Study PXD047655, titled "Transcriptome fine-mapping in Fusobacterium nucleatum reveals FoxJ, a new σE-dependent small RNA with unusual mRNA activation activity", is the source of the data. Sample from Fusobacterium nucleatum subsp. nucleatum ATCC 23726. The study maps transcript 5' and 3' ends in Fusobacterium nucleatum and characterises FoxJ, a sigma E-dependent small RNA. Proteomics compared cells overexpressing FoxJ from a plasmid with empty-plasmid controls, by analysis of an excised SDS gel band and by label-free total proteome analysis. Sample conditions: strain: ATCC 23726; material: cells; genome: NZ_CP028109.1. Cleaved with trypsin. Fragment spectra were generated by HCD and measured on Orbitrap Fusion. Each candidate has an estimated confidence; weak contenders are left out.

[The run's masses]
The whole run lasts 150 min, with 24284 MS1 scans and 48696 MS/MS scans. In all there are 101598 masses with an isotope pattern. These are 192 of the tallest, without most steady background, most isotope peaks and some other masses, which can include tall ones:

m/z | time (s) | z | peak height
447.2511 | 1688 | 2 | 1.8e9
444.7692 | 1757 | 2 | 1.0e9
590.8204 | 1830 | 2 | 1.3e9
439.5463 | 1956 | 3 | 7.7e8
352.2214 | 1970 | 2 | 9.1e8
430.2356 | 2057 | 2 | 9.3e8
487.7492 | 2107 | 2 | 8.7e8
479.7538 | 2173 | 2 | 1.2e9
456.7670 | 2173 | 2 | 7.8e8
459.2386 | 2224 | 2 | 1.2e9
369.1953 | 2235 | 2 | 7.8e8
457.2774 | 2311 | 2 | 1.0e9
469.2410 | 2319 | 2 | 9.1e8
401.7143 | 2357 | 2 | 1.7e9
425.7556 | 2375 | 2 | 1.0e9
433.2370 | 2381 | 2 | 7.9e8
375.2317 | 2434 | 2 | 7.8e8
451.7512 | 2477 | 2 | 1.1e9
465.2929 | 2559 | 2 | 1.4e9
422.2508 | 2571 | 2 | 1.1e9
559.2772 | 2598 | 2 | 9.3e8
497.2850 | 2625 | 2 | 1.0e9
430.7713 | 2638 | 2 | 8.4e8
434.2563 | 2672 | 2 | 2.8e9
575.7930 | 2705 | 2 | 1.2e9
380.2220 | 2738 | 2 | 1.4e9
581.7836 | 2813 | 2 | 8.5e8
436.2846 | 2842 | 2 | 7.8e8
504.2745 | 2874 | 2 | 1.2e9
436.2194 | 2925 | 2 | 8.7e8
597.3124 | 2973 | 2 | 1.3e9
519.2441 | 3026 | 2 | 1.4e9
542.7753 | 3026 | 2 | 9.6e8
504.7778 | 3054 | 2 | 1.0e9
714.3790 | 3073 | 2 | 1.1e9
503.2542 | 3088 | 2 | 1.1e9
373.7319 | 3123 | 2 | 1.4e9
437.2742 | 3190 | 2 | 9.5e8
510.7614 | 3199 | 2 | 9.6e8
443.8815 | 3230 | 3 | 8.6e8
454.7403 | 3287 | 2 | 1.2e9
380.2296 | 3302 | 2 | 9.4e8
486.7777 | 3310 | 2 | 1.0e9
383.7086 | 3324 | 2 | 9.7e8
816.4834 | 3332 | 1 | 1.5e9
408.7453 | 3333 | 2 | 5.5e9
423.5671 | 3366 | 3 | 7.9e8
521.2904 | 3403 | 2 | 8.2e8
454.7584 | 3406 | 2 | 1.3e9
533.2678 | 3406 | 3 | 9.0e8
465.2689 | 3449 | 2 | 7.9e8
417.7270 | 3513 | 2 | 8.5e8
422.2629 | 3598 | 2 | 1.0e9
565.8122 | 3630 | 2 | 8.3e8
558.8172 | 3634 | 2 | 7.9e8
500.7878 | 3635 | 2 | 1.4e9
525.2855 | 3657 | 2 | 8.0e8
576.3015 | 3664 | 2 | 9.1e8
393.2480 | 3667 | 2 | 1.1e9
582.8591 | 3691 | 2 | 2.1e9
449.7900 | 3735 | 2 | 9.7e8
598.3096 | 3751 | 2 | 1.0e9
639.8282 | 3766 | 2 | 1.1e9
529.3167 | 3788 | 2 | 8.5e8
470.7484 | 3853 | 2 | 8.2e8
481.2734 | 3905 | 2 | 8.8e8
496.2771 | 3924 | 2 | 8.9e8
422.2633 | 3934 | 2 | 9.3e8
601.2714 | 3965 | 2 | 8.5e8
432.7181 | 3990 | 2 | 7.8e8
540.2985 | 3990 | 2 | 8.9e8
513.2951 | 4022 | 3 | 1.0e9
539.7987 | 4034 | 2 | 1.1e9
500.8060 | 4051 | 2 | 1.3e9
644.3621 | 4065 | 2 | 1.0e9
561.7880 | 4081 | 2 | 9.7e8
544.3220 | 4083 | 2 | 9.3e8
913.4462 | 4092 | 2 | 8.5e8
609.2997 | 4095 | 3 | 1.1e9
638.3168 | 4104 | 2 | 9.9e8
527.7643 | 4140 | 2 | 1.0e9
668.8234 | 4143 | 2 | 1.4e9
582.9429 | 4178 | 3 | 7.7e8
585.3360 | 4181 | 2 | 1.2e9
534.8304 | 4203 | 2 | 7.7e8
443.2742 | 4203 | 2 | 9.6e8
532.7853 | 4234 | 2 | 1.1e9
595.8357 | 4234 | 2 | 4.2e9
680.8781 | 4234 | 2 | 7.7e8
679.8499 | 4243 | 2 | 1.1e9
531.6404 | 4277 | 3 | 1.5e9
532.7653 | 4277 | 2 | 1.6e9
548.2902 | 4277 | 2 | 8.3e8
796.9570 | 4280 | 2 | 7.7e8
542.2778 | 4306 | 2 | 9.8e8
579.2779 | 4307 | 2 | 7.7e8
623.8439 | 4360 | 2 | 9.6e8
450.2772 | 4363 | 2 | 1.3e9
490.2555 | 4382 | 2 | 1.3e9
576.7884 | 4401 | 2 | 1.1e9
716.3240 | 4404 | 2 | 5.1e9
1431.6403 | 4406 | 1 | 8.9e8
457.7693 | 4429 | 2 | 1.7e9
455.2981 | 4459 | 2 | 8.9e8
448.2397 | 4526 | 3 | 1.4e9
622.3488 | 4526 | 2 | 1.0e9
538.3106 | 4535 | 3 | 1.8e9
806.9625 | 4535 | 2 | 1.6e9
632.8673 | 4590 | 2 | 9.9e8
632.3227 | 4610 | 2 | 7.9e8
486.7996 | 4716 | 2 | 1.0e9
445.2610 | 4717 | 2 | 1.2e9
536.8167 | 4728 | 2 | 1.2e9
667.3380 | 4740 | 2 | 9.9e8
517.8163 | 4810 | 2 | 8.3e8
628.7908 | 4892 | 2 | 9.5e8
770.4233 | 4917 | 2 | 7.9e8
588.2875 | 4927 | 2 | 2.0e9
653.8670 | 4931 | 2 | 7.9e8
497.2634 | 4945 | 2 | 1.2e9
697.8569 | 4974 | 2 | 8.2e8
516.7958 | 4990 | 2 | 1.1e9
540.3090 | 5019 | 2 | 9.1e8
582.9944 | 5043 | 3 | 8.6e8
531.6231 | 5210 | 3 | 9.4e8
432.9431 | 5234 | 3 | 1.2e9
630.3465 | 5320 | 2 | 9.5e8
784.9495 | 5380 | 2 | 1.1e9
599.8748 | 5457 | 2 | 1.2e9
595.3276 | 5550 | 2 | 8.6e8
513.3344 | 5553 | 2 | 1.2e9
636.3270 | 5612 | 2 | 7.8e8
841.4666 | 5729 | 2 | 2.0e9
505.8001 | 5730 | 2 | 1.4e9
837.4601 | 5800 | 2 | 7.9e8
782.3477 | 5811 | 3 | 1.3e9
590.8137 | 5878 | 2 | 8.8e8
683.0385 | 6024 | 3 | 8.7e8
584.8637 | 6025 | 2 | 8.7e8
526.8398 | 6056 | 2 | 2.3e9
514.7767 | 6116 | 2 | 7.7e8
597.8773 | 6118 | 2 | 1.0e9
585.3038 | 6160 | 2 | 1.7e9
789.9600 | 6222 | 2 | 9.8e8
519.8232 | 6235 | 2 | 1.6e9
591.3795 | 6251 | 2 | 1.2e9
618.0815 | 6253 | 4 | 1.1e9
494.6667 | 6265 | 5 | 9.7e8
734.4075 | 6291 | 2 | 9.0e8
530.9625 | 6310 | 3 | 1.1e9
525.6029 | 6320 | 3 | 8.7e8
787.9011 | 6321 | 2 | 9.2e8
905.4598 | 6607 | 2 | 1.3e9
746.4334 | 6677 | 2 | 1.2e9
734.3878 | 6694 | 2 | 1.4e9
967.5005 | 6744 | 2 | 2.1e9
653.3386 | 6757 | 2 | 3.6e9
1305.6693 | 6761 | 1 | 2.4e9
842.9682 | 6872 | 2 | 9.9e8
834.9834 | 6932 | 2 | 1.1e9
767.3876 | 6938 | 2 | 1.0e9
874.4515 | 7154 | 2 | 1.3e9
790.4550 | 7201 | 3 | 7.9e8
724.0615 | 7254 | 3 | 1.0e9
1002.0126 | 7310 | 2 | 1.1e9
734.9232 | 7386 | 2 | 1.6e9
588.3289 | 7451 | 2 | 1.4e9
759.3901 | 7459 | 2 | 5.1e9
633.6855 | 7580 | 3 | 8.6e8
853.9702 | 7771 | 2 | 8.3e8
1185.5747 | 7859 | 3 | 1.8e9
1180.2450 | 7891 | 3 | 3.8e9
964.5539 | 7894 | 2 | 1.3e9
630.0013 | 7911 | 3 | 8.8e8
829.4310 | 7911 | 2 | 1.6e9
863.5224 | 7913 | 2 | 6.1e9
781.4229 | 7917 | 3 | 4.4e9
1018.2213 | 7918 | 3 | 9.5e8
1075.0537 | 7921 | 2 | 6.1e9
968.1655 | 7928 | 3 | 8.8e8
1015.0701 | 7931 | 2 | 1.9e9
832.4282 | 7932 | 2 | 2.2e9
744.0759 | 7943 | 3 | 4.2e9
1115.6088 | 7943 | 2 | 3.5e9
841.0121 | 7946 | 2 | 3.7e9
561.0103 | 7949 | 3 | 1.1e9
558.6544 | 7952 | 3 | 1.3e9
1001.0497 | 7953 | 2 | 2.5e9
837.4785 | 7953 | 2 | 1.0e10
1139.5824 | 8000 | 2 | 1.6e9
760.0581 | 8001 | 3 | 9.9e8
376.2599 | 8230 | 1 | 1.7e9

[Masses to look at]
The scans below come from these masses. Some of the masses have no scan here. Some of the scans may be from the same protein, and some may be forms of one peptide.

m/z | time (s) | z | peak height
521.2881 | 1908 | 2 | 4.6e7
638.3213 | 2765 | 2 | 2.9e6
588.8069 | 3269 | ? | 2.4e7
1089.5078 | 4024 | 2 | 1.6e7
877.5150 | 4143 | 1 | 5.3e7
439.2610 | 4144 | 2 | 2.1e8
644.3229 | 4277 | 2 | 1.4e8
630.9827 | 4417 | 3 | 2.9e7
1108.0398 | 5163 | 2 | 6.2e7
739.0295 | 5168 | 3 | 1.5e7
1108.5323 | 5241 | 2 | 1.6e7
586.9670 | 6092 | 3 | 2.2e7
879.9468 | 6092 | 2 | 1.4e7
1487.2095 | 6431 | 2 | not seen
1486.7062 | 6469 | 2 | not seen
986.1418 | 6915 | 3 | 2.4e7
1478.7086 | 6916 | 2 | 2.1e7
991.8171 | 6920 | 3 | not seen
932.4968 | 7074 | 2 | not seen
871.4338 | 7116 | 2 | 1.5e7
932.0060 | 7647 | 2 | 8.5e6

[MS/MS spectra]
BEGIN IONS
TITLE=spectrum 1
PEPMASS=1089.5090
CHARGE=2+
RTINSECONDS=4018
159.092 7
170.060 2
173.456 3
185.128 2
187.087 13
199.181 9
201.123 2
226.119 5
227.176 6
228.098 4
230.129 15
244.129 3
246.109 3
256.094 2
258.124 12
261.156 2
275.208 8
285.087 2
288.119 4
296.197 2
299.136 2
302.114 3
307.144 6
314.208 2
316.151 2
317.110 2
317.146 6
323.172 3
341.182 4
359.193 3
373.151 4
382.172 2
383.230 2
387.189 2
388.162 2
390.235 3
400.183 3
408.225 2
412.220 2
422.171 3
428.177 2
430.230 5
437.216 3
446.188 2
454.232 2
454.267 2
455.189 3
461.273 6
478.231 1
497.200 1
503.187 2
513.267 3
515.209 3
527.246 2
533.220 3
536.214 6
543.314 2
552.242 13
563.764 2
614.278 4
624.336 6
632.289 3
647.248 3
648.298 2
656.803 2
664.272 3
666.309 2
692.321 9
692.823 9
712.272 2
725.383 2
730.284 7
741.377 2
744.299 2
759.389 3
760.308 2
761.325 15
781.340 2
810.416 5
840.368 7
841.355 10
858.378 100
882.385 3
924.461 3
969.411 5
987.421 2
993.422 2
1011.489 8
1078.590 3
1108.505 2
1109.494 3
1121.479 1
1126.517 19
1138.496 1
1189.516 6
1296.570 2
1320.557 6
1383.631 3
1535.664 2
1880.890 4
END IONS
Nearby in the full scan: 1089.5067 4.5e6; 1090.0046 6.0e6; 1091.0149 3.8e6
Rank 1: IISSAATDVMTTEPPQNDC[Carbamidomethyl]K, 99%
Peaks accounted for:
* 307.144 = y2
* 422.171 = y3
* 536.214 = y4
* 664.272 = y5
* 761.325 = y6
* 858.378 = y7
* 987.421 = y8
* 1189.516 = y10
* 1320.557 = y11
* 227.176 = b2
* 314.208 = b3
* 543.314 = b6
* 759.389 = b8
* 647.248 = y5-17
* 744.299 = y6-17
* 840.368 = y7-18
* 841.355 = y7-17
* 969.411 = y8-18
* 296.197 = b3-18
* 383.230 = b4-18
* 454.267 = b5-18
* 741.377 = b8-18
* 199.181 = a2
* 201.123 = int IS
* 226.119 = int PQ
* 228.098 = int SSA-18
* 244.129 = int AAT
* 246.109 = int SSA
* 288.119 = int ATD
* 316.151 = int TDV
* 317.146 = int SSAA
* 323.172 = int PPQ
* 359.193 = int ISSA
* 387.189 = int ATDV
* 437.216 = int PPQN
* 455.189 = int PQND
* 552.242 = int PPQND
* 712.272 = int PPQNDC[Carbamidomethyl]

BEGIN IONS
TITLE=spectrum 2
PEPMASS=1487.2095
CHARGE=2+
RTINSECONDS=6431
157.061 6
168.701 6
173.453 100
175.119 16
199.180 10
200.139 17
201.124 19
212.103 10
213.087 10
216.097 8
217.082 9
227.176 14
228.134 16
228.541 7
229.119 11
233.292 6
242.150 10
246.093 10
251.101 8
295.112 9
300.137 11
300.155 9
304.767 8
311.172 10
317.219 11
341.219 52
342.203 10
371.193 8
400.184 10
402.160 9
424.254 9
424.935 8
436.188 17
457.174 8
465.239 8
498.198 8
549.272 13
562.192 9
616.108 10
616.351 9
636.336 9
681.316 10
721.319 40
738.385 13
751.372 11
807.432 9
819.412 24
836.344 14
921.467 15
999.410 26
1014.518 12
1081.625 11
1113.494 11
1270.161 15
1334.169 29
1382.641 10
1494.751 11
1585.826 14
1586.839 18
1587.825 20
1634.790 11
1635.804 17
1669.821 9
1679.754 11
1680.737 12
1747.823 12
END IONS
Rank 1: IINISSM[Oxidation]YGINAPNVQELYDGDLC[Carbamidomethyl]EK via the M+1 peak, 80% or another sequence or form, 20%
Peaks accounted for:
* 436.188 = y3
* 549.272 = y4
* 721.319 = y6
* 836.344 = y7
* 999.410 = y8
* 1679.754 = y14
* 227.176 = b2
* 341.219 = b3
* 199.180 = a2
* 311.172 = int PNV
* 371.193 = int QEL

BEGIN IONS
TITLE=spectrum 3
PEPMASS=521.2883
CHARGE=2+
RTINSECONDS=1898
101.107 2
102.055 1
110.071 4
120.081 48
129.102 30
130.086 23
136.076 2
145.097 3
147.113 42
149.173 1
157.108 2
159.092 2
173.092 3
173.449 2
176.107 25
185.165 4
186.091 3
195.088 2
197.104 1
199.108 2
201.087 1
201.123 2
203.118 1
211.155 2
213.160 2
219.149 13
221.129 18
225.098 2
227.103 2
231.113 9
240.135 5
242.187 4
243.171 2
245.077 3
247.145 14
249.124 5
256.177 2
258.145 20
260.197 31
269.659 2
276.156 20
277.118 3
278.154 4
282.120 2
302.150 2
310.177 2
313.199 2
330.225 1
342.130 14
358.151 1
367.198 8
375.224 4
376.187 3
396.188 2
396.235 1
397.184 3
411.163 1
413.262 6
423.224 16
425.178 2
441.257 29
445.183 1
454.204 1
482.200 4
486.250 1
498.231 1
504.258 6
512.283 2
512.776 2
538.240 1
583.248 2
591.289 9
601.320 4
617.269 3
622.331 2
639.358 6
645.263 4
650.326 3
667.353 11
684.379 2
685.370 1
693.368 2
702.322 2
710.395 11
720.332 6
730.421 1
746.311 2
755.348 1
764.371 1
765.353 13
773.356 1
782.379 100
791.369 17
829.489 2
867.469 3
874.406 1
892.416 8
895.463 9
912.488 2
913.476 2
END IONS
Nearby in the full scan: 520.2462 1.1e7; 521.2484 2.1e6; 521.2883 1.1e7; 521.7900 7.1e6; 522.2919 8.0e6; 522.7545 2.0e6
Rank 1: RVGQPEDLK, 99%
Peaks accounted for:
* 147.113 = y1
* 260.197 = y2
* 375.224 = y3
* 601.320 = y5
* 256.177 = b2
* 313.199 = b3
* 441.257 = b4
* 269.659 = b5(2+)
* 667.353 = b6
* 782.379 = b7
* 895.463 = b8
* 129.102 = y1-18
* 130.086 = y1-17
* 242.187 = y2-18
* 243.171 = y2-17
* 650.326 = b6-17
* 764.371 = b7-18
* 765.353 = b7-17
* 413.262 = a4
* 639.358 = a6
* 867.469 = a8
* 512.283 = prec-18(2+)
* 512.776 = prec-17(2+)
* 199.108 = int PE-28
* 227.103 = int PE
* 245.077 = int ED
* 342.130 = int PED
* 101.107 = imm K
* 102.055 = imm E
Likely also present: FTAESHGYK (2+), giving b2 249.124, y2 310.177, y3 367.198, y4 504.258, y5 591.289, y6 720.332, y7 791.369, y8 892.416

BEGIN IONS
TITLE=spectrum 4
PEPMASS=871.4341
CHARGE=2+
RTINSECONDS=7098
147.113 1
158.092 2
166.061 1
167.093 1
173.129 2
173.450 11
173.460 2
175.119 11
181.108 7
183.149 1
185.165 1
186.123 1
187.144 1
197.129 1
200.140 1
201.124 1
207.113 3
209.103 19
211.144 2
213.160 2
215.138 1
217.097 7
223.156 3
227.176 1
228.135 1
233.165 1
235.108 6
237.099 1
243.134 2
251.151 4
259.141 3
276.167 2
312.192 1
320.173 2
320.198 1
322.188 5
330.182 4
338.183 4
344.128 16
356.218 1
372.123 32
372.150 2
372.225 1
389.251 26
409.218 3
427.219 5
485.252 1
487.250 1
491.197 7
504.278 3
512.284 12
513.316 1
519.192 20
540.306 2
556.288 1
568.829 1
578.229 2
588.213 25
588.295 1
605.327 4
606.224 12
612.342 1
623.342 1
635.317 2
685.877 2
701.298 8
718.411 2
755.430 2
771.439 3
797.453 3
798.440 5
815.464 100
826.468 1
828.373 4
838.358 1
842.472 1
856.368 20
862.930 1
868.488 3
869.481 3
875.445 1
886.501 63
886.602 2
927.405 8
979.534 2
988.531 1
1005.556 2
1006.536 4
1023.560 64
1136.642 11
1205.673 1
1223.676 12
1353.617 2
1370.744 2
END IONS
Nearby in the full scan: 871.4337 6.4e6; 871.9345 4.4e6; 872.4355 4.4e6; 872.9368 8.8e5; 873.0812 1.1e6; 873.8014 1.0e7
Rank 1: C[Pyro-carbamidomethyl]DIFSIHAPLTDLTR, 70% or another sequence or form, 30%
Peaks accounted for:
* 175.119 = y1
* 276.167 = y2
* 389.251 = y3
* 504.278 = y4
* 605.327 = y5
* 718.411 = y6
* 815.464 = y7
* 886.501 = y8
* 1023.560 = y9
* 512.284 = y9(2+)
* 1136.642 = y10
* 568.829 = y10(2+)
* 1223.676 = y11
* 612.342 = y11(2+)
* 1370.744 = y12
* 685.877 = y12(2+)
* 372.123 = b3
* 519.192 = b4
* 606.224 = b5
* 856.368 = b7
* 927.405 = b8
* 1353.617 = b12
* 158.092 = y1-17
* 259.141 = y2-17
* 372.225 = y3-17
* 487.250 = y4-17
* 588.295 = y5-17
* 797.453 = y7-18
* 798.440 = y7-17
* 868.488 = y8-18
* 869.481 = y8-17
* 1005.556 = y9-18
* 1006.536 = y9-17
* 1205.673 = y11-18
* 588.213 = b5-18
* 701.298 = b6-18
* 838.358 = b7-18
* 344.128 = a3
* 491.197 = a4
* 578.229 = a5
* 828.373 = a7
* 173.129 = int SI-28
* 181.108 = int HA-28
* 183.149 = int PL-28
* 187.144 = int LT-28
* 197.129 = int LT-18
* 201.124 = int SI
* 207.113 = int FS-28
* 209.103 = int HA
* 211.144 = int PL
* 215.138 = int LT
* 217.097 = int FS-18
* 223.156 = int IH-28
* 235.108 = int FS
* 251.151 = int IH
* 312.192 = int PLT
* 320.173 = int SIH-18
* 322.188 = int IHA
* 338.183 = int SIH
* 409.218 = int SIHA
* 427.219 = int PLTD
* 485.252 = int FSIH
* 540.306 = int PLTDL

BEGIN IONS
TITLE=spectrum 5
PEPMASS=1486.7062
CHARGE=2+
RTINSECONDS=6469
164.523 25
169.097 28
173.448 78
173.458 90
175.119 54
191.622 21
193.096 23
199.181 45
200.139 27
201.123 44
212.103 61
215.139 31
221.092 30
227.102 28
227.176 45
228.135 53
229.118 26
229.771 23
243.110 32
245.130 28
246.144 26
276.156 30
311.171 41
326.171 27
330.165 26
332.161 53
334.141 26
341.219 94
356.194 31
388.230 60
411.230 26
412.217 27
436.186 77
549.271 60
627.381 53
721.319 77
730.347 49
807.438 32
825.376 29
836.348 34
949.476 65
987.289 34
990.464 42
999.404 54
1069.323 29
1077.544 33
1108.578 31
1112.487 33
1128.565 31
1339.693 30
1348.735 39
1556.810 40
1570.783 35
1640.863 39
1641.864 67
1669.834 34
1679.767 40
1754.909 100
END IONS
Rank 1: IINISSM[Oxidation]YGINAPNVQELYDGDLC[Carbamidomethyl]EK, 90%
Peaks accounted for:
* 276.156 = y2
* 436.186 = y3
* 549.271 = y4
* 721.319 = y6
* 836.348 = y7
* 999.404 = y8
* 1112.487 = y9
* 1679.767 = y14
* 227.176 = b2
* 341.219 = b3
* 1108.578 = b10
* 199.181 = a2
* 311.171 = int PNV
* 356.194 = int GINA

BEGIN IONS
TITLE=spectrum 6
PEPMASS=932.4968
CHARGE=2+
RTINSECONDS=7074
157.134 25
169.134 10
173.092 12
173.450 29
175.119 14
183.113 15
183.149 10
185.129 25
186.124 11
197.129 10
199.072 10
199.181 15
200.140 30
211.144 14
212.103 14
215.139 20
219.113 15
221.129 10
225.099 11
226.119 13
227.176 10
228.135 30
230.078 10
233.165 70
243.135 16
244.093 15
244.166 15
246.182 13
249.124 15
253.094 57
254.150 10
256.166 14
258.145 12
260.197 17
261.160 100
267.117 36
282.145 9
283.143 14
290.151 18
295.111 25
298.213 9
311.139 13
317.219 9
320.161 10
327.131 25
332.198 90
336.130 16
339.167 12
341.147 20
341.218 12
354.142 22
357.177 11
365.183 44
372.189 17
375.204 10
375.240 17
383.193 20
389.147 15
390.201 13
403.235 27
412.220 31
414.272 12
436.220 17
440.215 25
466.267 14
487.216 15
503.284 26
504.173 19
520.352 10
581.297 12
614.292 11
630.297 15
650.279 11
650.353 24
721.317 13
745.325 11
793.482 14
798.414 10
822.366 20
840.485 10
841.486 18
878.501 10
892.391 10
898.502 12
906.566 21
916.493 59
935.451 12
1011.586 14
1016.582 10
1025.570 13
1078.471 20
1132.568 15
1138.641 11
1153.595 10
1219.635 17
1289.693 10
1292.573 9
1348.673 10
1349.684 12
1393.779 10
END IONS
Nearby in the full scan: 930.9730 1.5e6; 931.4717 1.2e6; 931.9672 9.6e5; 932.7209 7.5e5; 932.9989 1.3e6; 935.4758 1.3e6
Rank 1: LFAAIENN[Deamidated]LNLFLENK, 35% or LFAAIEN[Deamidated]NLNLFLENK, 30% or LFAAIENNLN[Deamidated]LFLENK, 25%
Localization is not certain.
Peaks accounted for under the best match:
* 390.201 = y3
* 503.284 = y4
* 650.353 = y5
* 1219.635 = y10
* 1348.673 = y11
* 261.160 = b2
* 332.198 = b3
* 403.235 = b4
* 372.189 = y3-18
* 233.165 = a2
* 375.240 = a4
* 256.166 = int AAI
* 290.151 = int FAA
* 339.167 = int IEN-18
* 341.218 = int LNL
* 357.177 = int IEN
* 375.204 = int NLF
* 1349.684 = y11 iso1

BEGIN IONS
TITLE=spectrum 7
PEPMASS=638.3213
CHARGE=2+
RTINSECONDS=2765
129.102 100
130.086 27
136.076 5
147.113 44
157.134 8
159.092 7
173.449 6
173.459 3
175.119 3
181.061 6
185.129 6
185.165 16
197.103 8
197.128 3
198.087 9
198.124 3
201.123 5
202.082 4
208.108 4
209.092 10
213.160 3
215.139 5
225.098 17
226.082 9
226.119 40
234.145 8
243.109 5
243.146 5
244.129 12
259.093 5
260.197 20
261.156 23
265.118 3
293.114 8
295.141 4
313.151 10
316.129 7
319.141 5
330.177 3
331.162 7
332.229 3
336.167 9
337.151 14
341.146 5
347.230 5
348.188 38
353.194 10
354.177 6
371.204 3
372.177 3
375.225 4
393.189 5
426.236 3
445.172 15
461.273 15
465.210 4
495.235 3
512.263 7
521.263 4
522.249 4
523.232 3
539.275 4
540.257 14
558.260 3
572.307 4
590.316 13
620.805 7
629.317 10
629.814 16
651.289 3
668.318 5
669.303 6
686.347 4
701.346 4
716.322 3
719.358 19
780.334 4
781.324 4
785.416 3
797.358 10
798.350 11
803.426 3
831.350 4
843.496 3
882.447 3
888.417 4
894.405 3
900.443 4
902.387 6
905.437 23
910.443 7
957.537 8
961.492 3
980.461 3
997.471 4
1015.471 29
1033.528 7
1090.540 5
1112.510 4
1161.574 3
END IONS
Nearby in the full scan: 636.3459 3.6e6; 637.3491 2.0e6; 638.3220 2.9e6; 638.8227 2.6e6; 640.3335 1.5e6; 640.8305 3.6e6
Rank 1: QNKWEEISNK, 99%
Peaks accounted for:
* 147.113 = y1
* 261.156 = y2
* 348.188 = y3
* 461.273 = y4
* 590.316 = y5
* 719.358 = y6
* 905.437 = y7
* 1033.528 = y8
* 243.109 = b2
* 371.204 = b3
* 129.102 = y1-18
* 130.086 = y1-17
* 243.146 = y2-18
* 244.129 = y2-17
* 330.177 = y3-18
* 331.162 = y3-17
* 572.307 = y5-18
* 701.346 = y6-18
* 888.417 = y7-17
* 225.098 = b2-18
* 226.082 = b2-17
* 353.194 = b3-18
* 354.177 = b3-17
* 539.275 = b4-18
* 540.257 = b4-17
* 668.318 = b5-18
* 669.303 = b5-17
* 797.358 = b6-18
* 798.350 = b6-17
* 910.443 = b7-18
* 997.471 = b8-18
* 1112.510 = b9-17
* 629.317 = prec-18(2+)
* 629.814 = prec-17(2+)
* 201.123 = int IS
* 202.082 = int SN
* 259.093 = int EE
* 316.129 = int WE
* 372.177 = int EEI
* 445.172 = int WEE
* 558.260 = int WEEI
* 159.092 = imm W

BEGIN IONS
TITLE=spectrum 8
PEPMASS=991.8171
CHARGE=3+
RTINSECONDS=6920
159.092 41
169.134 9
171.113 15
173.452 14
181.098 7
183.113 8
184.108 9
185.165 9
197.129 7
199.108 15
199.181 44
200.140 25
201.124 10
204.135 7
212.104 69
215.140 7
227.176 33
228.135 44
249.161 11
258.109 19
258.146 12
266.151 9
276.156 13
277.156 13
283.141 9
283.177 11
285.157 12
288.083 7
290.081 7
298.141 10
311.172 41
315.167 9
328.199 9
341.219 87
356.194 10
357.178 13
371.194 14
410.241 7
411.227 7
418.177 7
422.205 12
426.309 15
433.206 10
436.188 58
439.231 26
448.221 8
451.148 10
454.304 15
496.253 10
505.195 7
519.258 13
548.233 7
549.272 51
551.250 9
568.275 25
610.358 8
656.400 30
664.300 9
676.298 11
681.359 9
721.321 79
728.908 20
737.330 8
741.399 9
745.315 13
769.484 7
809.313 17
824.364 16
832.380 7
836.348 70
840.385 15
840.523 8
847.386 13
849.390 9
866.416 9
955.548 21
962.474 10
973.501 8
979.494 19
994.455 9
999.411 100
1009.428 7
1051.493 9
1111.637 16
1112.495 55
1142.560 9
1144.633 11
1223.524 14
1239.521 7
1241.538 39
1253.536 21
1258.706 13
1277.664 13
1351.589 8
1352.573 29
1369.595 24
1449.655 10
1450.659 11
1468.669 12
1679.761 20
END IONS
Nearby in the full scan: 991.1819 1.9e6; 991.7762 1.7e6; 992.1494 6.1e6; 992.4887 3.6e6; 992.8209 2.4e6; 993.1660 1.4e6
Rank 1: IINISSM[Oxidation]YGINAPNVQELYDGDLC[Carbamidomethyl]EK via the M+1 peak, 80% or IINISSM[Oxidation]YGIN[Deamidated]APNVQELYDGDLC[Carbamidomethyl]EK, 5%
The extra dalton could be deamidation or an isotope peak.
Peaks accounted for under the best match:
* 276.156 = y2
* 436.188 = y3
* 549.272 = y4
* 664.300 = y5
* 721.321 = y6
* 836.348 = y7
* 999.411 = y8
* 1112.495 = y9
* 1241.538 = y10
* 1369.595 = y11
* 1468.669 = y12
* 1679.761 = y14
* 840.385 = y14(2+)
* 227.176 = b2
* 341.219 = b3
* 454.304 = b4
* 258.146 = y2-18
* 418.177 = y3-18
* 548.233 = y9-17(2+)
* 1223.524 = y10-18
* 1351.589 = y11-18
* 1352.573 = y11-17
* 676.298 = y11-18(2+)
* 1450.659 = y12-18
* 610.358 = b6-18
* 199.181 = a2
* 426.309 = a4
* 171.113 = int GI
* 183.113 = int IS-18
* 184.108 = int PN-28
* 200.140 = int IN-28
* 201.124 = int IS
* 212.104 = int PN
* 228.135 = int IN
* 249.161 = int LY-28
* 258.109 = int QE
* 277.156 = int LY
* 283.141 = int NAP
* 285.157 = int GIN
* 288.083 = int DGD
* 290.081 = int C[Carbamidomethyl]E
* 311.172 = int PNV
* 315.167 = int NIS
* 356.194 = int GINA
* 357.178 = int VQE
* 371.194 = int QEL
* 439.231 = int PNVQ
* 448.221 = int YGIN
* 451.148 = int YDGD
* 568.275 = int PNVQE
* 681.359 = int PNVQEL

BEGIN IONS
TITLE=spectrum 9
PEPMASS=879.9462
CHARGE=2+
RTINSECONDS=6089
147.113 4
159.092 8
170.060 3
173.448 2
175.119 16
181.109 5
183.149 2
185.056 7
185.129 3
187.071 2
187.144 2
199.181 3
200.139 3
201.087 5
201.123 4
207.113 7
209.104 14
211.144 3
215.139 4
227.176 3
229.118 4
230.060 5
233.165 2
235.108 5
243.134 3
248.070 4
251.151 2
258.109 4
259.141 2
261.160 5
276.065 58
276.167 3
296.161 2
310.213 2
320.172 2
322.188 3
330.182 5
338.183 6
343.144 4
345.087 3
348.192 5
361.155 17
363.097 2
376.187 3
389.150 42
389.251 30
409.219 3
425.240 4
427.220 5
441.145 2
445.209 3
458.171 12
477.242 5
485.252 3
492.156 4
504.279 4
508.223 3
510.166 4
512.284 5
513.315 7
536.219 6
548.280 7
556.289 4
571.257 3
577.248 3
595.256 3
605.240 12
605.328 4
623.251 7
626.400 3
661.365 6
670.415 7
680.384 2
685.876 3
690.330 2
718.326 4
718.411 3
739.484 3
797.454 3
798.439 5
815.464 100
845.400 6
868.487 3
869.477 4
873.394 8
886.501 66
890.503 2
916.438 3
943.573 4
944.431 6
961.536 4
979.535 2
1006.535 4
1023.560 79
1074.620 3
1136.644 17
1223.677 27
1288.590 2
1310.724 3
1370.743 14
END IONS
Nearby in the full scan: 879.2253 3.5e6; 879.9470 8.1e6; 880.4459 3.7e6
Rank 1: C[Carbamidomethyl]DIFSIHAPLTDLTR, 99%
Peaks accounted for:
* 175.119 = y1
* 276.167 = y2
* 389.251 = y3
* 504.279 = y4
* 605.328 = y5
* 718.411 = y6
* 815.464 = y7
* 886.501 = y8
* 1023.560 = y9
* 512.284 = y9(2+)
* 1136.644 = y10
* 1223.677 = y11
* 1370.743 = y12
* 685.876 = y12(2+)
* 276.065 = b2
* 389.150 = b3
* 536.219 = b4
* 623.251 = b5
* 873.394 = b7
* 944.431 = b8
* 259.141 = y2-17
* 797.454 = y7-18
* 798.439 = y7-17
* 868.487 = y8-18
* 869.477 = y8-17
* 1006.535 = y9-17
* 605.240 = b5-18
* 718.326 = b6-18
* 248.070 = a2
* 361.155 = a3
* 508.223 = a4
* 595.256 = a5
* 845.400 = a7
* 916.438 = a8
* 181.109 = int HA-28
* 183.149 = int PL-28
* 187.144 = int LT-28
* 201.123 = int SI
* 207.113 = int FS-28
* 209.104 = int HA
* 211.144 = int PL
* 215.139 = int LT
* 229.118 = int DI
* 233.165 = int IF-28
* 235.108 = int FS
* 251.151 = int IH
* 261.160 = int IF
* 320.172 = int SIH-18
* 322.188 = int IHA
* 330.182 = int IFS-18
* 338.183 = int SIH
* 348.192 = int IFS
* 376.187 = int DIF
* 409.219 = int SIHA
* 427.220 = int PLTD
* 485.252 = int FSIH

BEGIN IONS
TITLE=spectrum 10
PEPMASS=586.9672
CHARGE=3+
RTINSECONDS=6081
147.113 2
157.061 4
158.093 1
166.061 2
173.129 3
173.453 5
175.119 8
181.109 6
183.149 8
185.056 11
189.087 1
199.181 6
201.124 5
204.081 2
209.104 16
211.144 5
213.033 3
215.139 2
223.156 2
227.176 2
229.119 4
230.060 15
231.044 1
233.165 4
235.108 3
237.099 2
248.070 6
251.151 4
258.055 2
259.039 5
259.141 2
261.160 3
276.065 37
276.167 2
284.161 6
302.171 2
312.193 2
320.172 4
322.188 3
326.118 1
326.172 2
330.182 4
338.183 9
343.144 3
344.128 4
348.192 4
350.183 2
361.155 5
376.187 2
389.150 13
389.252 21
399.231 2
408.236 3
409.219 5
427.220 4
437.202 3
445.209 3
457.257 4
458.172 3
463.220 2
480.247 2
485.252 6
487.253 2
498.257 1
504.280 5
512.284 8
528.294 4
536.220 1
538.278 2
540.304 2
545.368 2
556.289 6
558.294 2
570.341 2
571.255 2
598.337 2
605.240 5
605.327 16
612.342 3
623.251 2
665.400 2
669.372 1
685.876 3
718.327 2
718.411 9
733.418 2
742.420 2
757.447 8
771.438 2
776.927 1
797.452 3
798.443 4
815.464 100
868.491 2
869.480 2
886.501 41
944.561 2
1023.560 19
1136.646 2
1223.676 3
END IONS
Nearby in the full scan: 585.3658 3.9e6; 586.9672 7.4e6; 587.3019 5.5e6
The same neutral mass as scan 9, at another charge and at about the same time. Shared peaks include scan 9's y6, y7, y8, y9, y9(2+), y10, y11 and y12(2+).
Rank 1: C[Carbamidomethyl]DIFSIHAPLTDLTR, 99%
Peaks accounted for:
* 175.119 = y1
* 276.167 = y2
* 389.252 = y3
* 504.280 = y4
* 605.327 = y5
* 718.411 = y6
* 815.464 = y7
* 408.236 = y7(2+)
* 886.501 = y8
* 1023.560 = y9
* 512.284 = y9(2+)
* 1136.646 = y10
* 1223.676 = y11
* 612.342 = y11(2+)
* 685.876 = y12(2+)
* 742.420 = y13(2+)
* 276.065 = b2
* 389.150 = b3
* 536.220 = b4
* 623.251 = b5
* 437.202 = b7(2+)
* 158.093 = y1-17
* 259.141 = y2-17
* 487.253 = y4-17
* 797.452 = y7-18
* 798.443 = y7-17
* 399.231 = y7-18(2+)
* 868.491 = y8-18
* 869.480 = y8-17
* 733.418 = y13-18(2+)
* 258.055 = b2-18
* 605.240 = b5-18
* 718.327 = b6-18
* 248.070 = a2
* 361.155 = a3
* 173.129 = int SI-28
* 181.109 = int HA-28
* 183.149 = int PL-28
* 201.124 = int SI
* 209.104 = int HA
* 211.144 = int PL
* 215.139 = int LT
* 223.156 = int IH-28
* 229.119 = int DI
* 233.165 = int IF-28
* 235.108 = int FS
* 251.151 = int IH
* 261.160 = int IF
* 312.193 = int PLT
* 320.172 = int SIH-18
* 322.188 = int IHA
* 330.182 = int IFS-18
* 338.183 = int SIH
* 348.192 = int IFS
* 376.187 = int DIF
* 409.219 = int SIHA
* 427.220 = int PLTD
* 463.220 = int DIFS
* 485.252 = int FSIH
* 540.304 = int PLTDL

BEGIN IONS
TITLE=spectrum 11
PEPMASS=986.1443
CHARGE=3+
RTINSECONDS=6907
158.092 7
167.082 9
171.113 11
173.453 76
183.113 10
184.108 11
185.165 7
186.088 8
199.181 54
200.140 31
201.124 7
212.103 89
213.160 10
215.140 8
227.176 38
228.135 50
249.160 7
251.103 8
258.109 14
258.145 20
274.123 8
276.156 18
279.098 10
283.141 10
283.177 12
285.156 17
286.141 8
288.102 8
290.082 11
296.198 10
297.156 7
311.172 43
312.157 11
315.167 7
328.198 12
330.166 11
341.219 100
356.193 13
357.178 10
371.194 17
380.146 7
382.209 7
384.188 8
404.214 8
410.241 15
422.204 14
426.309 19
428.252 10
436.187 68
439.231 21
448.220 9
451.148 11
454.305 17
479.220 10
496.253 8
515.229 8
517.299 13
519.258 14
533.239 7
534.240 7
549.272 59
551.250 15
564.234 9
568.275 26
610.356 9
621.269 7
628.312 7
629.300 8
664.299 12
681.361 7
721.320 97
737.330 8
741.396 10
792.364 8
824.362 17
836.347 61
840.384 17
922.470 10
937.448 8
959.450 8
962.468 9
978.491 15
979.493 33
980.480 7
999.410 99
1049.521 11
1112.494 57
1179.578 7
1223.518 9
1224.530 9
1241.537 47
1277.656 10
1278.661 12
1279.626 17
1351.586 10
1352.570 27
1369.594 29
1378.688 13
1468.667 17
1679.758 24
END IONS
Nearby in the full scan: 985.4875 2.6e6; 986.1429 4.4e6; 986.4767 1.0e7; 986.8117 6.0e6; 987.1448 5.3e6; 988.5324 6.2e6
Relative to scan 5, the neutral mass is about 15.99 Da lighter. The peaks in common include scan 5's y2, y3, y4, y6, y7, y8, y9 and y14.
Rank 1: IINISSMYGINAPNVQELYDGDLC[Carbamidomethyl]EK, 99%
Peaks accounted for:
* 276.156 = y2
* 436.187 = y3
* 549.272 = y4
* 664.299 = y5
* 721.320 = y6
* 836.347 = y7
* 999.410 = y8
* 1112.494 = y9
* 1241.537 = y10
* 621.269 = y10(2+)
* 1369.594 = y11
* 1468.667 = y12
* 1679.758 = y14
* 840.384 = y14(2+)
* 227.176 = b2
* 341.219 = b3
* 454.305 = b4
* 922.470 = b8
* 979.493 = b9
* 1277.656 = b12
* 258.145 = y2-18
* 1223.518 = y10-18
* 1351.586 = y11-18
* 1352.570 = y11-17
* 610.356 = b6-18
* 741.396 = b7-18
* 962.468 = b9-17
* 199.181 = a2
* 426.309 = a4
* 158.092 = int NA-28
* 171.113 = int GI
* 183.113 = int IS-18
* 184.108 = int PN-28
* 186.088 = int NA
* 200.140 = int IN-28
* 201.124 = int IS
* 212.103 = int PN
* 228.135 = int IN
* 251.103 = int YD-28
* 258.109 = int QE
* 274.123 = int LC[Carbamidomethyl]
* 279.098 = int YD
* 283.141 = int NAP
* 285.156 = int GIN
* 286.141 = int GDL
* 290.082 = int C[Carbamidomethyl]E
* 297.156 = int NIS-18
* 311.172 = int PNV
* 315.167 = int NIS
* 356.193 = int GINA
* 357.178 = int VQE
* 371.194 = int QEL
* 382.209 = int APNV
* 428.252 = int INIS
* 439.231 = int PNVQ
* 448.220 = int YGIN
* 451.148 = int YDGD
* 568.275 = int PNVQE
* 681.361 = int PNVQEL
* 1224.530 = y10-18 iso1
* 1278.661 = b12 iso1

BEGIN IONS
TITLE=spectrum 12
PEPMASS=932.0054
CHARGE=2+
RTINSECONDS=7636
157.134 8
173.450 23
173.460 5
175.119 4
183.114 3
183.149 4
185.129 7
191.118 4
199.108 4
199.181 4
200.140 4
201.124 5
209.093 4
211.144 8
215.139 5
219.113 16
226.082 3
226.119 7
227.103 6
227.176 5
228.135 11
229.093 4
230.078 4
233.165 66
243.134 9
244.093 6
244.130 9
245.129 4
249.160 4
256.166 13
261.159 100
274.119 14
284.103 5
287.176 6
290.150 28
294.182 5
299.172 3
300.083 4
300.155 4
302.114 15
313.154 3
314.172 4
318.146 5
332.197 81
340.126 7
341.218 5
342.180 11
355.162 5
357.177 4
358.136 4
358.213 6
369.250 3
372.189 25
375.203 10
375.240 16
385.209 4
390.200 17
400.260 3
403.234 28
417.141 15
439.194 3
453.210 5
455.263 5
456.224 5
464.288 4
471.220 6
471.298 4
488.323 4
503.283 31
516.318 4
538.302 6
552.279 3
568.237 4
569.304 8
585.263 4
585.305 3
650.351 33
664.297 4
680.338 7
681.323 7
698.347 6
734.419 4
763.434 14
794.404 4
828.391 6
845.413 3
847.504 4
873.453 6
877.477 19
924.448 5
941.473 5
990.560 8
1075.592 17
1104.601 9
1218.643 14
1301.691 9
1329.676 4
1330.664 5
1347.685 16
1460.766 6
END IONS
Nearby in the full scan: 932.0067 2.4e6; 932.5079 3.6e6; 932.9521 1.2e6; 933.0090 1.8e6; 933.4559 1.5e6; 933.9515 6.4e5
Rank 1: LFAAIENNLNLFLENK, 99%
Peaks accounted for:
* 390.200 = y3
* 503.283 = y4
* 650.351 = y5
* 763.434 = y6
* 877.477 = y7
* 990.560 = y8
* 1104.601 = y9
* 1218.643 = y10
* 1347.685 = y11
* 1460.766 = y12
* 261.159 = b2
* 332.197 = b3
* 403.234 = b4
* 516.318 = b5
* 873.453 = b8
* 244.130 = y2-17
* 372.189 = y3-18
* 1329.676 = y11-18
* 1330.664 = y11-17
* 233.165 = a2
* 375.240 = a4
* 488.323 = a5
* 157.134 = int AI-28
* 185.129 = int AI
* 191.118 = int FA-28
* 200.140 = int NL-28
* 215.139 = int IE-28
* 219.113 = int FA
* 226.082 = int EN-18
* 228.135 = int NL
* 229.093 = int NN
* 243.134 = int IE
* 244.093 = int EN
* 256.166 = int AAI
* 290.150 = int FAA
* 314.172 = int AIE
* 340.126 = int ENN-18
* 341.218 = int LNL
* 342.180 = int NNL
* 357.177 = int IEN
* 358.136 = int ENN
* 375.203 = int NLF
* 385.209 = int AAIE
* 455.263 = int NLNL
* 471.220 = int IENN
Likely also present: DWDFPEPMLNGVAVFK (2+), giving y2 294.182, b2 302.114, b3 417.141, y4 464.288, y7 734.419, y8 847.504, y10 1075.592, y12 1301.691

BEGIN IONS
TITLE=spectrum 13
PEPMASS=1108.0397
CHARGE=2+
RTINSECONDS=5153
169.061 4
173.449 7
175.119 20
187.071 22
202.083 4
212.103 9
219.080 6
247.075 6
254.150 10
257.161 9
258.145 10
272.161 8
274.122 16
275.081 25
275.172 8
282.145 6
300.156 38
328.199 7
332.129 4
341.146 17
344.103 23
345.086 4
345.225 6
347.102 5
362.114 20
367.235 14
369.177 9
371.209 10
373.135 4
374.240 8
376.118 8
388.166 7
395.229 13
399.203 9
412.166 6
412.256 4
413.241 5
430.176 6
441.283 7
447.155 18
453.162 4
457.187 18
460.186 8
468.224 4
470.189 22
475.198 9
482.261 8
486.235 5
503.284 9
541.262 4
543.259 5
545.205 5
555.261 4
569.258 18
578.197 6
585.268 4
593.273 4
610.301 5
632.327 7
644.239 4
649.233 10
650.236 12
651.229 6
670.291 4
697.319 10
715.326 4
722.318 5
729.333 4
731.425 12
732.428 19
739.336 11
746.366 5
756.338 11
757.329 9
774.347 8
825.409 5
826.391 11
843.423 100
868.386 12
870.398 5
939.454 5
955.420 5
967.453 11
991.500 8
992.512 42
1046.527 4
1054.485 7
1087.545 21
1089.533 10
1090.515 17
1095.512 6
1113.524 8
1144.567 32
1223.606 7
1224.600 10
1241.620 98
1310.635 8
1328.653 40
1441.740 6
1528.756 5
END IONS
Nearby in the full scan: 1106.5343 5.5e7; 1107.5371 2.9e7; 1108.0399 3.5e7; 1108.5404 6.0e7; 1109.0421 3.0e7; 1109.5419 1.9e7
Rank 1: EGIIC[Carbamidomethyl]NSISPGPFPNEEVQK, 99%
Peaks accounted for:
* 275.172 = y2
* 374.240 = y3
* 503.284 = y4
* 632.327 = y5
* 746.366 = y6
* 843.423 = y7
* 1087.545 = y9
* 1144.567 = y10
* 1241.620 = y11
* 1328.653 = y12
* 1441.740 = y13
* 1528.756 = y14
* 187.071 = b2
* 300.156 = b3
* 413.241 = b4
* 774.347 = b7
* 257.161 = y2-18
* 258.145 = y2-17
* 825.409 = y7-18
* 826.391 = y7-17
* 1223.606 = y11-18
* 1224.600 = y11-17
* 1310.635 = y12-18
* 169.061 = b2-18
* 282.145 = b3-18
* 395.229 = b4-18
* 555.261 = b5-18
* 670.291 = b6-17
* 756.338 = b7-18
* 870.398 = b8-17
* 1054.485 = b10-17
* 272.161 = a3
* 202.083 = int NS
* 212.103 = int PN
* 274.122 = int IC[Carbamidomethyl]
* 275.081 = int C[Carbamidomethyl]N
* 341.146 = int PNE
* 344.103 = int C[Carbamidomethyl]NS-18
* 362.114 = int C[Carbamidomethyl]NS
* 373.135 = int NEE
* 388.166 = int IC[Carbamidomethyl]N
* 399.203 = int PGPF
* 470.189 = int PNEE
* 475.198 = int IC[Carbamidomethyl]NS
* 569.258 = int PNEEV
* 585.268 = int PFPNE
* 610.301 = int PGPFPN
* 697.319 = int PNEEVQ

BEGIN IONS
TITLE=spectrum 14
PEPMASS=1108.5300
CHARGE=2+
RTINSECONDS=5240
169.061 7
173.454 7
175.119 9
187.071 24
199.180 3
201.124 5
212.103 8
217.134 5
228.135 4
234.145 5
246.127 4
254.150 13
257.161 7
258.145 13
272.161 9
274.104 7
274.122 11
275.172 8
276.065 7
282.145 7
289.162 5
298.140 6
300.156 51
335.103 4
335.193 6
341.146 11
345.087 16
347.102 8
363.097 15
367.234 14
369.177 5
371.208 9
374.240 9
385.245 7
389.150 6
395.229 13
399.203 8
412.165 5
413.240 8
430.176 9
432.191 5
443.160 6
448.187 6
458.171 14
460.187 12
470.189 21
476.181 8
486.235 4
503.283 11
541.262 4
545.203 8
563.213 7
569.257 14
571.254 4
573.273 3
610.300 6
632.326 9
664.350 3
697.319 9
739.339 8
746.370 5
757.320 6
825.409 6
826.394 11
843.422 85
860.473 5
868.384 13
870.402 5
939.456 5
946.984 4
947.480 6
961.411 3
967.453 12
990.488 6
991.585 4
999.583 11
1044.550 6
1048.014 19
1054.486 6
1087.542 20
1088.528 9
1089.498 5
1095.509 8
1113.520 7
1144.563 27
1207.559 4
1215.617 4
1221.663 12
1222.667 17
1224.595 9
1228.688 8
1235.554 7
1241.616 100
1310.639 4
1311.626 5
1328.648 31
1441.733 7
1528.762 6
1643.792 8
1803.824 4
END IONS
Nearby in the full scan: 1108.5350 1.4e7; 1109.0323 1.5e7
Against scan 13, this peptide measures about 0.98 Da heavier. The peaks in common include that scan's y6, y7, y9, y10, y11, y12, y13 and y14.
Rank 1: EGIIC[Carbamidomethyl]N[Deamidated]SISPGPFPNEEVQK, 99%
Peaks accounted for:
* 275.172 = y2
* 374.240 = y3
* 503.283 = y4
* 632.326 = y5
* 746.370 = y6
* 843.422 = y7
* 990.488 = y8
* 1087.542 = y9
* 1144.563 = y10
* 1241.616 = y11
* 1328.648 = y12
* 1441.733 = y13
* 1528.762 = y14
* 1643.792 = y15
* 1803.824 = y16
* 187.071 = b2
* 300.156 = b3
* 413.240 = b4
* 573.273 = b5
* 257.161 = y2-18
* 258.145 = y2-17
* 825.409 = y7-18
* 826.394 = y7-17
* 1224.595 = y11-17
* 1310.639 = y12-18
* 1311.626 = y12-17
* 169.061 = b2-18
* 282.145 = b3-18
* 395.229 = b4-18
* 757.320 = b7-18
* 870.402 = b8-18
* 1054.486 = b10-18
* 272.161 = a3
* 385.245 = a4
* 201.124 = int SI
* 212.103 = int PN
* 228.135 = int VQ
* 246.127 = int IC[Carbamidomethyl]-28
* 274.122 = int IC[Carbamidomethyl]
* 276.065 = int C[Carbamidomethyl]N[Deamidated]
* 341.146 = int PNE
* 345.087 = int C[Carbamidomethyl]N[Deamidated]S-18
* 363.097 = int C[Carbamidomethyl]N[Deamidated]S
* 389.150 = int IC[Carbamidomethyl]N[Deamidated]
* 399.203 = int PGPF
* 470.189 = int PNEE
* 476.181 = int IC[Carbamidomethyl]N[Deamidated]S
* 569.257 = int PNEEV
* 610.300 = int PGPFPN
* 697.319 = int PNEEVQ

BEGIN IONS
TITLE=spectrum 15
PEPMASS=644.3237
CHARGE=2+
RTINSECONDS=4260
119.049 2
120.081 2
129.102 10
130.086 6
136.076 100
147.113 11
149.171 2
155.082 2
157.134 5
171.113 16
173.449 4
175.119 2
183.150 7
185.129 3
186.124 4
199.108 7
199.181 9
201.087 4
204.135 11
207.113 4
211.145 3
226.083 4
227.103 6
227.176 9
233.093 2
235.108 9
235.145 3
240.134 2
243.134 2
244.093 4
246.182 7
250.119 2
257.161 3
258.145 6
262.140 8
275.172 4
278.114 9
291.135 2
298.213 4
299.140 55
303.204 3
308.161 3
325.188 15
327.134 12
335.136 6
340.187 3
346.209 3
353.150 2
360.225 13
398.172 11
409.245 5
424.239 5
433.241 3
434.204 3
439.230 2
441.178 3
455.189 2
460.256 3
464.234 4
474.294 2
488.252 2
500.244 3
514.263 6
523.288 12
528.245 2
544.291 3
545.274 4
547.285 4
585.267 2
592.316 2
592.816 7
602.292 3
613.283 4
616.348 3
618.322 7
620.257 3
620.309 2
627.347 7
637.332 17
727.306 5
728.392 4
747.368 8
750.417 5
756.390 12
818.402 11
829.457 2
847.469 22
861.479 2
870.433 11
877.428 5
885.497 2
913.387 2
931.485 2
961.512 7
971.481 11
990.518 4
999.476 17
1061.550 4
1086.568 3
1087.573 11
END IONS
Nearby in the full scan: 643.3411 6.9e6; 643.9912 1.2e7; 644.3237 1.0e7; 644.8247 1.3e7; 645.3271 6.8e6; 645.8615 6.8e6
Rank 1: YYNPINYGVGK, 99%
Peaks accounted for:
* 147.113 = y1
* 204.135 = y2
* 303.204 = y3
* 360.225 = y4
* 523.288 = y5
* 637.332 = y6
* 750.417 = y7
* 847.469 = y8
* 424.239 = y8(2+)
* 961.512 = y9
* 327.134 = b2
* 441.178 = b3
* 129.102 = y1-18
* 130.086 = y1-17
* 186.124 = y2-18
* 620.309 = y6-17
* 299.140 = a2
* 183.150 = int PI-28
* 211.145 = int PI
* 250.119 = int YN-28
* 278.114 = int YN
* 325.188 = int NPI
* 335.136 = int NYG
* 434.204 = int NYGV
* 439.230 = int NPIN
* 488.252 = int YNPI
* 545.274 = int PINYG
* 136.076 = imm Y

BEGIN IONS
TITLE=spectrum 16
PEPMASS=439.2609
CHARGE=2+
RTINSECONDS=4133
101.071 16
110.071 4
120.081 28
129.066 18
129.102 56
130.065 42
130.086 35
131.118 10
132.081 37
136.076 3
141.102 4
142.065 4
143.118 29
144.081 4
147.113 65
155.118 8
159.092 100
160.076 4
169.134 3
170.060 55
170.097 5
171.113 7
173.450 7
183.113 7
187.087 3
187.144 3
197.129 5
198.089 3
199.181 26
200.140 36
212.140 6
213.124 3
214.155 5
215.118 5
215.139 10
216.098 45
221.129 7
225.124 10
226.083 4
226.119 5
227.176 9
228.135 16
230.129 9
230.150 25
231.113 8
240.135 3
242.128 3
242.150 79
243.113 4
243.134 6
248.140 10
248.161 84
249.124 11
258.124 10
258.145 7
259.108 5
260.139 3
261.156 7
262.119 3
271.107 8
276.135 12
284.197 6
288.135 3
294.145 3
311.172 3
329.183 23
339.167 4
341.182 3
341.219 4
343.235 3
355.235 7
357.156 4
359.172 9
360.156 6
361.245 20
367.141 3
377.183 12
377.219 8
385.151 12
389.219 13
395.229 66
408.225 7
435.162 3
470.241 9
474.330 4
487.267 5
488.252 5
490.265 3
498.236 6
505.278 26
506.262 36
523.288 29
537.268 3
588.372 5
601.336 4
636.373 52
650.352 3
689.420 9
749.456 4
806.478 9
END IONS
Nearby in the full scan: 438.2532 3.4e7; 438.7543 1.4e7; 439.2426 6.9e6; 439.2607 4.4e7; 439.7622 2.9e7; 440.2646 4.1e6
Rank 1: AGIIQFTK, 99%
Peaks accounted for:
* 147.113 = y1
* 248.161 = y2
* 395.229 = y3
* 523.288 = y4
* 636.373 = y5
* 749.456 = y6
* 806.478 = y7
* 129.066 = b2
* 242.150 = b3
* 355.235 = b4
* 129.102 = y1-18
* 130.086 = y1-17
* 230.150 = y2-18
* 377.219 = y3-18
* 505.278 = y4-18
* 506.262 = y4-17
* 101.071 = a2
* 214.155 = a3
* 284.197 = int GII
* 359.172 = int QFT-18
* 377.183 = int QFT
* 389.219 = int IQF
* 490.265 = int IQFT
* 120.081 = imm F
Likely also present: WTNILTK (2+), giving b2 288.135, y3 361.245, y4 474.330, y5 588.372, y6 689.420

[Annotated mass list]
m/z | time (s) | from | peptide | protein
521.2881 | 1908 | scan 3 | RVGQPEDLK | Oxidoreductase, short chain dehydrogenase/reductase family protein (D5RFG1)
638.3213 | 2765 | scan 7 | QNKWEEISNK | D-3-phosphoglycerate dehydrogenase (Q8REX0)
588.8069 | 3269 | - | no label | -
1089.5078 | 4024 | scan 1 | IISSAATDVMTTEPPQNDC[Carbamidomethyl]K | D-3-phosphoglycerate dehydrogenase (Q8REX0)
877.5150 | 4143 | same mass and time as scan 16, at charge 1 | AGIIQFTK | Oxidoreductase, short chain dehydrogenase/reductase family protein (D5RFG1)
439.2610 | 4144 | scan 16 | AGIIQFTK | Oxidoreductase, short chain dehydrogenase/reductase family protein (D5RFG1)
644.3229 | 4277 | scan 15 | YYNPINYGVGK | Oxidoreductase, short chain dehydrogenase/reductase family protein (D5RFG1)
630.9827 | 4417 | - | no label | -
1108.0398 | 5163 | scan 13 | EGIIC[Carbamidomethyl]NSISPGPFPNEEVQK | Oxidoreductase, short chain dehydrogenase/reductase family protein (D5RFG1)
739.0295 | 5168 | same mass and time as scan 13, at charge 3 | EGIIC[Carbamidomethyl]NSISPGPFPNEEVQK | Oxidoreductase, short chain dehydrogenase/reductase family protein (D5RFG1)
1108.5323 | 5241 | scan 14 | EGIIC[Carbamidomethyl]N[Deamidated]SISPGPFPNEEVQK | Oxidoreductase, short chain dehydrogenase/reductase family protein (D5RFG1)
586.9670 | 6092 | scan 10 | C[Carbamidomethyl]DIFSIHAPLTDLTR | D-3-phosphoglycerate dehydrogenase (Q8REX0)
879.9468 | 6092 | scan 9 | C[Carbamidomethyl]DIFSIHAPLTDLTR | D-3-phosphoglycerate dehydrogenase (Q8REX0)
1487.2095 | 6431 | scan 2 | IINISSM[Oxidation]YGINAPNVQELYDGDLC[Carbamidomethyl]EK via the M+1 peak (uncertain) | Oxidoreductase, short chain dehydrogenase/reductase family protein (D5RFG1), if the peptide is right
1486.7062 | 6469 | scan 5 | IINISSM[Oxidation]YGINAPNVQELYDGDLC[Carbamidomethyl]EK | Oxidoreductase, short chain dehydrogenase/reductase family protein (D5RFG1)
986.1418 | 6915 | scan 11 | IINISSMYGINAPNVQELYDGDLC[Carbamidomethyl]EK | Oxidoreductase, short chain dehydrogenase/reductase family protein (D5RFG1)
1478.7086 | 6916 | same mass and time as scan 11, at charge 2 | IINISSMYGINAPNVQELYDGDLC[Carbamidomethyl]EK | Oxidoreductase, short chain dehydrogenase/reductase family protein (D5RFG1)
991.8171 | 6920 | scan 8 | IINISSM[Oxidation]YGINAPNVQELYDGDLC[Carbamidomethyl]EK via the M+1 peak (uncertain) | Oxidoreductase, short chain dehydrogenase/reductase family protein (D5RFG1)
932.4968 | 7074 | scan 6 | LFAAIENN[Deamidated]LNLFLENK (site uncertain) | D-3-phosphoglycerate dehydrogenase (Q8REX0)
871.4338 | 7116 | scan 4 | C[Pyro-carbamidomethyl]DIFSIHAPLTDLTR (uncertain) | D-3-phosphoglycerate dehydrogenase (Q8REX0), if the peptide is right
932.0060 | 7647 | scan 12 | LFAAIENNLNLFLENK | D-3-phosphoglycerate dehydrogenase (Q8REX0)

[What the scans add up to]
- Scans 1, 6, 7, 9, 10 and 12: 4 peptides of D-3-phosphoglycerate dehydrogenase (FN0965, Q8REX0). These scans cover residues 130-139, 203-217, 256-275 and 299-314 of its 321 residues. Scan 4 may belong here too.
- Scans 3, 5, 8, 11, 13, 14, 15 and 16: 5 peptides of Oxidoreductase, short chain dehydrogenase/reductase family protein (HMPREF0397_1946, D5RFG1). These scans cover residues 146-190, 199-218 and 234-242 of its 270 residues. Scan 2 may belong here too.